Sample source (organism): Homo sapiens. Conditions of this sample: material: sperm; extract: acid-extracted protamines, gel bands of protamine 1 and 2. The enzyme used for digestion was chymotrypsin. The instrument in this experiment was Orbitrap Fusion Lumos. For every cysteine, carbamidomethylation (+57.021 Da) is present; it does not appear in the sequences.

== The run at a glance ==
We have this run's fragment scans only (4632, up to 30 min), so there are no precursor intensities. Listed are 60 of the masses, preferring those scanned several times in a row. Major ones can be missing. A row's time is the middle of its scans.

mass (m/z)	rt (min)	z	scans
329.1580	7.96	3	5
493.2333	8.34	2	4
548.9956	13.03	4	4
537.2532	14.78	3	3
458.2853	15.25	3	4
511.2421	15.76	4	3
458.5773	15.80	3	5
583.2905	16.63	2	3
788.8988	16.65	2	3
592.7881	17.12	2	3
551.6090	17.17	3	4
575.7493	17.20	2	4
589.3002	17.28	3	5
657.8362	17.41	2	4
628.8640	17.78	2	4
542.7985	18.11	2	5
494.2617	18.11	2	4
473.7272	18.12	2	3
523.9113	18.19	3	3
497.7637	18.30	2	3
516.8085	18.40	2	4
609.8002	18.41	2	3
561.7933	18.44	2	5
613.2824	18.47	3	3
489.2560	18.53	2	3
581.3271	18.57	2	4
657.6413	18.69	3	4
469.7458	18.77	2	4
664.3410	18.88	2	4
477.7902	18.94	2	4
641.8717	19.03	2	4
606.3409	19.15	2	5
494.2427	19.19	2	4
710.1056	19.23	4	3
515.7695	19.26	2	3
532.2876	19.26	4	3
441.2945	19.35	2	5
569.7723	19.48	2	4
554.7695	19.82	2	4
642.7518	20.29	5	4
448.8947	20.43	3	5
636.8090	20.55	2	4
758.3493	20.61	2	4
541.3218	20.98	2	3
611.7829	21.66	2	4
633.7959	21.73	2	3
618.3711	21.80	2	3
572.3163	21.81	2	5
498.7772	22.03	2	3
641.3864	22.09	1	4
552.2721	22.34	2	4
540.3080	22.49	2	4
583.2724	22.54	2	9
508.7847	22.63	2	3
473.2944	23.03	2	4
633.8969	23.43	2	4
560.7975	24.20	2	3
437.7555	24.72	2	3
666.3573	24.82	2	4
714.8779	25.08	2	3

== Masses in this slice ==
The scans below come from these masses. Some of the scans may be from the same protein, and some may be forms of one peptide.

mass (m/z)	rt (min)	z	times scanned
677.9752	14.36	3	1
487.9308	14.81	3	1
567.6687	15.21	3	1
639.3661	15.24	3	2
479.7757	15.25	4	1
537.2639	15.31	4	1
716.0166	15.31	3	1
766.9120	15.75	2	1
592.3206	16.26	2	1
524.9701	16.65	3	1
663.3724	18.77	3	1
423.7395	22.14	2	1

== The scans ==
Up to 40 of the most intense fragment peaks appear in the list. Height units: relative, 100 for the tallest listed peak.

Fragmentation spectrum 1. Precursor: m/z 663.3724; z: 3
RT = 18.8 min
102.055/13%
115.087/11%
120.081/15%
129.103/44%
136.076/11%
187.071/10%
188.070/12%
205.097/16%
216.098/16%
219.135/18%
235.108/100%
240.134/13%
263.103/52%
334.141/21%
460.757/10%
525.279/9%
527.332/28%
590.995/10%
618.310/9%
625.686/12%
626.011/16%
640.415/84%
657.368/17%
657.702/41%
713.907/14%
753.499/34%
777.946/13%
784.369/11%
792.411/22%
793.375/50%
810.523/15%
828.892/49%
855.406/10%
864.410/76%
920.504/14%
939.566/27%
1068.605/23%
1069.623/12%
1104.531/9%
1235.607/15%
Candidate sequences:
* RLVSALIGEEKETKSQSL, near certain
Protein: A-kinase anchor protein 4 (AKAP4, Q5JQC9)
Marked peaks: imm(E) 102.055 | GE internal 187.071 | SQ internal 216.098 | y2 219.135 | y8(2+) 460.757 | y9(2+) 525.279 | b5 527.332 | y11(2+) 618.310 | b6 640.415 | precursor-18(3+) 657.368 | precursor-17(3+) 657.702 | b13(2+) 713.907 | b7 753.499 | b14(2+) 777.946 | y7 792.411 | b8 810.523 | y8 920.504 | b9 939.566 | b10 1068.605 | y11 1235.607

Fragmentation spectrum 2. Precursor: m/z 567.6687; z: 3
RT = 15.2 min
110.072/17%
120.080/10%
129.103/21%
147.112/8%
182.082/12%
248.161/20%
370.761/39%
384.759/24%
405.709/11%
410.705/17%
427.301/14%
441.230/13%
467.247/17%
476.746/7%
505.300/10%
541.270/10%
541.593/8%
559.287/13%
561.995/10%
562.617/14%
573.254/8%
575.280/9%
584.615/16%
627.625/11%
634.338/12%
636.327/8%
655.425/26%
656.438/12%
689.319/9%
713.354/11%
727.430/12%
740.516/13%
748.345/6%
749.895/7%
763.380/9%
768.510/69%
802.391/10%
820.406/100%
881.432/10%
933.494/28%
Candidate sequences:
* KRLVSALIGEEKETK, near certain
Protein: A-kinase anchor protein 4 (AKAP4, Q5JQC9)
Marked peaks: y1-18 129.103 | y1 147.112 | y2 248.161 | b7(2+) 384.759 | y7(2+) 410.705 | y8(2+) 467.247 | y4 505.300 | precursor-17(3+) 561.995 | y5 634.338 | b6 655.425 | b13(2+) 727.430 | a7 740.516 | y6 763.380 | b7 768.510 | y7-18 802.391 | y7 820.406 | y8 933.494

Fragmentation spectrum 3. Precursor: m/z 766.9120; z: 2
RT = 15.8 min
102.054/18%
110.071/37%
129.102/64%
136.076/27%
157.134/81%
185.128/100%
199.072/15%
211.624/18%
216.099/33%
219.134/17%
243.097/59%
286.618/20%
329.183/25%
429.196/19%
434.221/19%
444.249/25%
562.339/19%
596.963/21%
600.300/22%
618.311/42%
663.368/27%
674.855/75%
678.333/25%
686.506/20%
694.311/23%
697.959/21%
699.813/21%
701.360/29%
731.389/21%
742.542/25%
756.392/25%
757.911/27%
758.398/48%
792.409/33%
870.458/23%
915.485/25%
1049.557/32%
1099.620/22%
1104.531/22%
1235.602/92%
Against scan 1, this peptide measures about 455.29 Da lighter. Recurring here: that scan's y2, y7, y11 and y11(2+). Moved by the same mass: scan 1's b6 to 185.128 (b2 here).
Candidate sequences:
* ALIGEEKETKSQSL, near certain
Protein: A-kinase anchor protein 4 (AKAP4, Q5JQC9)
Marked peaks: imm(E) 102.054 | a2 157.134 | b2 185.128 | SQ internal 216.099 | y2 219.134 | y3-18 329.183 | IGEE internal 429.196 | y4 434.221 | y11(2+) 618.311 | y6 663.368 | y12(2+) 674.855 | b13(2+) 701.360 | y13(2+) 731.389 | precursor-18(2+) 757.911 | precursor-17(2+) 758.398 | y7 792.409 | b8 870.458 | y9 1049.557 | b10 1099.620 | y11 1235.602

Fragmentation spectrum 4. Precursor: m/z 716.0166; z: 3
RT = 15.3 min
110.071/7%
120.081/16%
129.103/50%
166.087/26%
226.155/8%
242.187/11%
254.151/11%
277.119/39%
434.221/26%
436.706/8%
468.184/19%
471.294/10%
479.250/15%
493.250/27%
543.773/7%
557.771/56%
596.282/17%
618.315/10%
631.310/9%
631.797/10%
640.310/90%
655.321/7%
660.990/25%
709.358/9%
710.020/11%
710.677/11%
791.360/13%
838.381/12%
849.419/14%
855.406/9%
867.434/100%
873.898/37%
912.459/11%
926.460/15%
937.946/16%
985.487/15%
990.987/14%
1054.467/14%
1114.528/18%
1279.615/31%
Candidate sequences:
* ASLKAGSHDPKCRN[Deamidated]QSLEF, toss-up
* ASLKAGSHDPKCRNQ[Deamidated]SLEF, long shot
Protein: A-kinase anchor protein 4 (AKAP4, Q5JQC9)
Marked peaks, taking the likeliest candidate: imm(H) 110.071 | imm(F) 120.081 | y1 166.087 | PK internal 226.155 | LK internal 242.187 | b3-18 254.151 | y2-18 277.119 | b9(2+) 434.221 | b5 471.294 | y10-18(2+) 631.310 | y10-17(2+) 631.797 | y10(2+) 640.310 | precursor-18(3+) 710.020 | y14(2+) 838.381 | b9-18 849.419 | b9 867.434 | y15(2+) 873.898 | b17(2+) 926.460 | y16(2+) 937.946 | y17-18(2+) 985.487 | b18(2+) 990.987 | y8 1054.467 | y10 1279.615

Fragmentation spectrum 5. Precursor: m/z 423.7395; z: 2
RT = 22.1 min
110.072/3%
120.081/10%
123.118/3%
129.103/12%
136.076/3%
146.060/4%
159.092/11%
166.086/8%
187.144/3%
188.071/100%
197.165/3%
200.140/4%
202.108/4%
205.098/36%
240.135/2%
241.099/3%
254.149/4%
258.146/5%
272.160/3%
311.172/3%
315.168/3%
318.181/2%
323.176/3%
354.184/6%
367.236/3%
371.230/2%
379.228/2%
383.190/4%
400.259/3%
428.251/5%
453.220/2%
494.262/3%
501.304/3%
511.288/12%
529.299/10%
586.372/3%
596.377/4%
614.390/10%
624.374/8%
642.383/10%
Candidate sequences:
* KEGLTLW, toss-up
* KEGLTIW, toss-up
Protein: A-kinase anchor protein 4 (AKAP4, Q5JQC9) (or a close relative)
Marked peaks, taking the likeliest candidate: imm(W) 159.092 | y1 205.098 | b2-18 240.135 | GLT-18 internal 254.149 | b2 258.146 | GLT internal 272.160 | b3 315.168 | y2 318.181 | a4 400.259 | b4 428.251 | a5 501.304 | b5-18 511.288 | b5 529.299 | a6 614.390 | b6-18 624.374 | b6 642.383

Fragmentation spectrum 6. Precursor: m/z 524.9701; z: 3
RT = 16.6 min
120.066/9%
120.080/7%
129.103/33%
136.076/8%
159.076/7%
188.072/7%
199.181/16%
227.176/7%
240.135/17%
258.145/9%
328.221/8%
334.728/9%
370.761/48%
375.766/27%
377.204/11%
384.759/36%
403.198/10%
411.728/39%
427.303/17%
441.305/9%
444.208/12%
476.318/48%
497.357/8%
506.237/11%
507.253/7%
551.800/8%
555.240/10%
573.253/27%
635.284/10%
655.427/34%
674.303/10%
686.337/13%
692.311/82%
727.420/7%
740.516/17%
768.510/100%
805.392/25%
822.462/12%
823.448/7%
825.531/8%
Relative to scan 2, the neutral mass is about 128.10 Da lighter. The peaks in common include scan 2's b6, b7, b7(2+) and b13(2+). Shifted by that mass: that scan's y2 to 120.066 (y1 here), y4 to 377.204 (y3 here), y5 to 506.237 (y4 here), y6 to 635.284 (y5 here), y7 to 692.311 (y6 here).
Candidate sequences:
* KRLVSALIGEEKET, near certain
Protein: A-kinase anchor protein 4 (AKAP4, Q5JQC9)
Marked peaks: y1 120.066 | SA internal 159.076 | LI-28 internal 199.181 | LI internal 227.176 | EK-18 internal 240.135 | EK internal 258.145 | b6(2+) 328.221 | y3 377.204 | b7(2+) 384.759 | y7(2+) 403.198 | b8(2+) 441.305 | GEEK internal 444.208 | b4 497.357 | y4 506.237 | y5 635.284 | b6 655.427 | y6-18 674.303 | y6 692.311 | b13(2+) 727.420 | a7 740.516 | b7 768.510 | y7 805.392

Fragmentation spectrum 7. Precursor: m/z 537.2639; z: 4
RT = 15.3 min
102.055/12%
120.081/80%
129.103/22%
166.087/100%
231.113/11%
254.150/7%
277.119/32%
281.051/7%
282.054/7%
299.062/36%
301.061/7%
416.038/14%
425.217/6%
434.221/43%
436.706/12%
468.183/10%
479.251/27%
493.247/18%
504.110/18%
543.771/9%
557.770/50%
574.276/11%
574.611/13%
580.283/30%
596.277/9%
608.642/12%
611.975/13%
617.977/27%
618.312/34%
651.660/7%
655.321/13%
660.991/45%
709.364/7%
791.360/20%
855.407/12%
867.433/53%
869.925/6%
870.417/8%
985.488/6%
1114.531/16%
Candidate sequences:
* ASLKAGSHDPKCRN[Deamidated]QSLEF, toss-up
* ASLKAGSHDPKCRNQ[Deamidated]SLEF, long shot
Protein: A-kinase anchor protein 4 (AKAP4, Q5JQC9), if the peptide is right
Marked peaks, taking the likeliest candidate: imm(E) 102.055 | imm(F) 120.081 | y1 166.087 | b3-18 254.150 | y2-18 277.119 | b9-18(2+) 425.217 | b9(2+) 434.221 | b16(3+) 580.283 | b17(3+) 617.977 | b17(3+) isotope 618.312 | b18(3+) 660.991 | b9 867.433 | b16(2+) 869.925 | y17-18(2+) 985.488

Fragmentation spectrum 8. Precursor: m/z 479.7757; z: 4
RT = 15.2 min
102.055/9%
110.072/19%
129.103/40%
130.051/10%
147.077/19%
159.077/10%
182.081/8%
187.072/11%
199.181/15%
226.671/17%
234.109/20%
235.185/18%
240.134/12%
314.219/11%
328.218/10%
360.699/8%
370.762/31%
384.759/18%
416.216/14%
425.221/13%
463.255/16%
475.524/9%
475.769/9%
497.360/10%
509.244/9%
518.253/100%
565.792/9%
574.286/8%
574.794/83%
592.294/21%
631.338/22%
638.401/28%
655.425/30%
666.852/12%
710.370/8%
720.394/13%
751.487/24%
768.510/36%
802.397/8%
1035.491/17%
Against scan 2, this peptide measures about 215.09 Da heavier. Shared peaks include that scan's b6, b7 and b7(2+). Moved by the same mass, divided by the ion's charge: scan 2's y2 to 463.255 (y4 here), y4 to 720.394 (y6 here), y7 to 1035.491 (y9 here), y7(2+) to 518.253 (y9(2+) here), y8(2+) to 574.794 (y10(2+) here).
Candidate sequences:
* KRLVSALIGEEKETKSQ, near certain
Protein: A-kinase anchor protein 4 (AKAP4, Q5JQC9)
Marked peaks: imm(E) 102.055 | y1-17 130.051 | y1 147.077 | SA internal 159.077 | GE internal 187.072 | y2 234.109 | b6(2+) 328.218 | y6(2+) 360.699 | b7(2+) 384.759 | y7-18(2+) 416.216 | y7(2+) 425.221 | y4 463.255 | precursor-17(4+) 475.524 | b4 497.360 | y9-18(2+) 509.244 | y9(2+) 518.253 | y10-18(2+) 565.792 | y5-18 574.286 | y10(2+) 574.794 | y5 592.294 | y11(2+) 631.338 | b6-17 638.401 | b6 655.425 | y12(2+) 666.852 | y13(2+) 710.370 | y6 720.394 | b7-17 751.487 | b7 768.510 | y9 1035.491

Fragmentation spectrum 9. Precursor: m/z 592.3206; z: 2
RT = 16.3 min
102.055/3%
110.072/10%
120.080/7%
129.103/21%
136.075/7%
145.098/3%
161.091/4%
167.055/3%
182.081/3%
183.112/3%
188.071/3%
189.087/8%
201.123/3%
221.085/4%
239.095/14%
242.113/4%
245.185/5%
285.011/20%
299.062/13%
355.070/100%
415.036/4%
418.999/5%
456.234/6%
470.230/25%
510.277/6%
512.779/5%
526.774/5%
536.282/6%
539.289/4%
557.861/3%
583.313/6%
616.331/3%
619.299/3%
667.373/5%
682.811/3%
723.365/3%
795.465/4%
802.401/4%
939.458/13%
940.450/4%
Candidate sequences:
* TSAEKVGEHIL, near certain
Protein: A-kinase anchor protein 4 (AKAP4, Q5JQC9)
Marked peaks: imm(E) 102.055 | imm(H) 110.072 | a2 161.091 | b2 189.087 | b3-18 242.113 | y2 245.185 | b9(2+) 470.230 | b10(2+) 526.774 | precursor-18(2+) 583.313 | b6 616.331 | y6 667.373 | y7 795.465 | b8 802.401 | b9 939.458

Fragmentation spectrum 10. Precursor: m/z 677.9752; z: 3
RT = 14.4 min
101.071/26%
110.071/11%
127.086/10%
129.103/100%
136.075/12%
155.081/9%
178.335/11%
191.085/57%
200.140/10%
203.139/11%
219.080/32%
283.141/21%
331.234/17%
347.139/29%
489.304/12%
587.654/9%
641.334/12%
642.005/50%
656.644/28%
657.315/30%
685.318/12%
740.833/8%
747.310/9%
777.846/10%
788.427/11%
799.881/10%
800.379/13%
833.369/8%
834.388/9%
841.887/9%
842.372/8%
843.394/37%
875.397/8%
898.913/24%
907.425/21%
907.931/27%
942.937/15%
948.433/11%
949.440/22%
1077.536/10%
Candidate sequences:
* M[Oxidation]AQSTQYEKCGGGQ[Deamidated]SAKAL, very likely
Protein: A-kinase anchor protein 4 (AKAP4, Q5JQC9)
Marked peaks: imm(Q) 101.071 | imm(Y) 136.075 | b2-64 155.081 | a2 191.085 | AK internal 200.140 | y2 203.139 | b2 219.080 | b3-64 283.141 | y3 331.234 | b3 347.139 | y5 489.304 | precursor-64(3+) 656.644 | y13(2+) 685.318 | y14-17(2+) 740.833 | y15(2+) 799.881 | y15(2+) isotope 800.379 | y16-18(2+) 834.388 | y16(2+) 843.394 | y17-17(2+) 898.913 | y17(2+) 907.425 | y17(2+) isotope 907.931 | y18(2+) 942.937 | y10 949.440 | y11 1077.536

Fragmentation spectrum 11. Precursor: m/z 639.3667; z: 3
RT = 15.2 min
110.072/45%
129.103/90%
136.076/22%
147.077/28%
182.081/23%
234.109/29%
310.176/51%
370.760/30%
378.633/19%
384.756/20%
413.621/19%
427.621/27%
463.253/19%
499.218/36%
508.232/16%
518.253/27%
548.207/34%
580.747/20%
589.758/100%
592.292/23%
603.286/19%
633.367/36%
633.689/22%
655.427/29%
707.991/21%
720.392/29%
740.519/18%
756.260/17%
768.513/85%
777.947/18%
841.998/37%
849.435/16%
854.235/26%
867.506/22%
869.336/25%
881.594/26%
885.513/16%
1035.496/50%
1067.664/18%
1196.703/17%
The same neutral mass as scan 8, in a different charge state and at about the same time. The peaks in common include scan 8's b7(2+), y1, y2, y4, y5, y6, y9 and y9(2+).
Candidate sequences:
* KRLVSALIGEEKETKSQ, near certain
Protein: A-kinase anchor protein 4 (AKAP4, Q5JQC9)
Marked peaks: y1 147.077 | y2 234.109 | b7(2+) 384.756 | y4 463.253 | y9(2+) 518.253 | y5 592.292 | precursor-18(3+) 633.367 | precursor-17(3+) 633.689 | b6 655.427 | y6 720.392 | a7 740.519 | b7 768.513 | b14(2+) 777.947 | b15(2+) 841.998 | y7 849.435 | b8 881.594 | b16(2+) 885.513 | y9 1035.496 | b10 1067.664 | b11 1196.703

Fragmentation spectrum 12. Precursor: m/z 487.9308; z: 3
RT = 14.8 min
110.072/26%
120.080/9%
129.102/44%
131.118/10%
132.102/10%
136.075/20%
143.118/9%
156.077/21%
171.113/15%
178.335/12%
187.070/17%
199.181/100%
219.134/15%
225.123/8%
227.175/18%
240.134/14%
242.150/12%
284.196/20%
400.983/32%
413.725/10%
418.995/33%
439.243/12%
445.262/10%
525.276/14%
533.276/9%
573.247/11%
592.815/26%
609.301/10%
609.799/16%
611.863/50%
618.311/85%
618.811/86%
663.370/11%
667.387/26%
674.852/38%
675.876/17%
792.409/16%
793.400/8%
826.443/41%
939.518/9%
Compared with scan 3, this peptide measures about 71.04 Da lighter. The peaks in common include scan 3's y2, y6, y7, y11(2+) and y12(2+).
Candidate sequences:
* LIGEEKETKSQSL, near certain
Protein: A-kinase anchor protein 4 (AKAP4, Q5JQC9)
Marked peaks: y1 132.102 | a2 199.181 | y2 219.134 | b2 227.175 | b3 284.196 | y9(2+) 525.276 | y11-18(2+) 609.301 | y11-17(2+) 609.799 | y11(2+) 618.311 | y11(2+) isotope 618.811 | y6 663.370 | y12(2+) 674.852 | y7 792.409

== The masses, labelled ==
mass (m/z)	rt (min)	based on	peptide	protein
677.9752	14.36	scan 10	M[Oxidation]AQSTQYEKCGGGQ[Deamidated]SAKAL	AKAP4
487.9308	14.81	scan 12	LIGEEKETKSQSL	AKAP4
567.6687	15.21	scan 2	KRLVSALIGEEKETK	AKAP4
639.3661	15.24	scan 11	KRLVSALIGEEKETKSQ	AKAP4
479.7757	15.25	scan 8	KRLVSALIGEEKETKSQ	AKAP4
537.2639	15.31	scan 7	ASLKAGSHDPKCRN[Deamidated]QSLEF (only a guess)	AKAP4, if the peptide is right
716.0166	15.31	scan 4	ASLKAGSHDPKCRN[Deamidated]QSLEF (site uncertain)	AKAP4
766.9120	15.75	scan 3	ALIGEEKETKSQSL	AKAP4
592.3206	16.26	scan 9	TSAEKVGEHIL	AKAP4
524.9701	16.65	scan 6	KRLVSALIGEEKET	AKAP4
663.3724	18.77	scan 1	RLVSALIGEEKETKSQSL	AKAP4
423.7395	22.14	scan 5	KEGLTLW (I or L uncertain)	AKAP4 (or a close relative)

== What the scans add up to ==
- Scans 1, 2, 3, 4, 5, 6, 8, 9, 10, 11 and 12: 10 peptides of A-kinase anchor protein 4 (AKAP4, Q5JQC9). These scans cover residues 428-446, 449-467, 491-508 and 578-596 of its 854 residues. 1 of the peptides could also come from a close relative. Scan 7 may belong here too.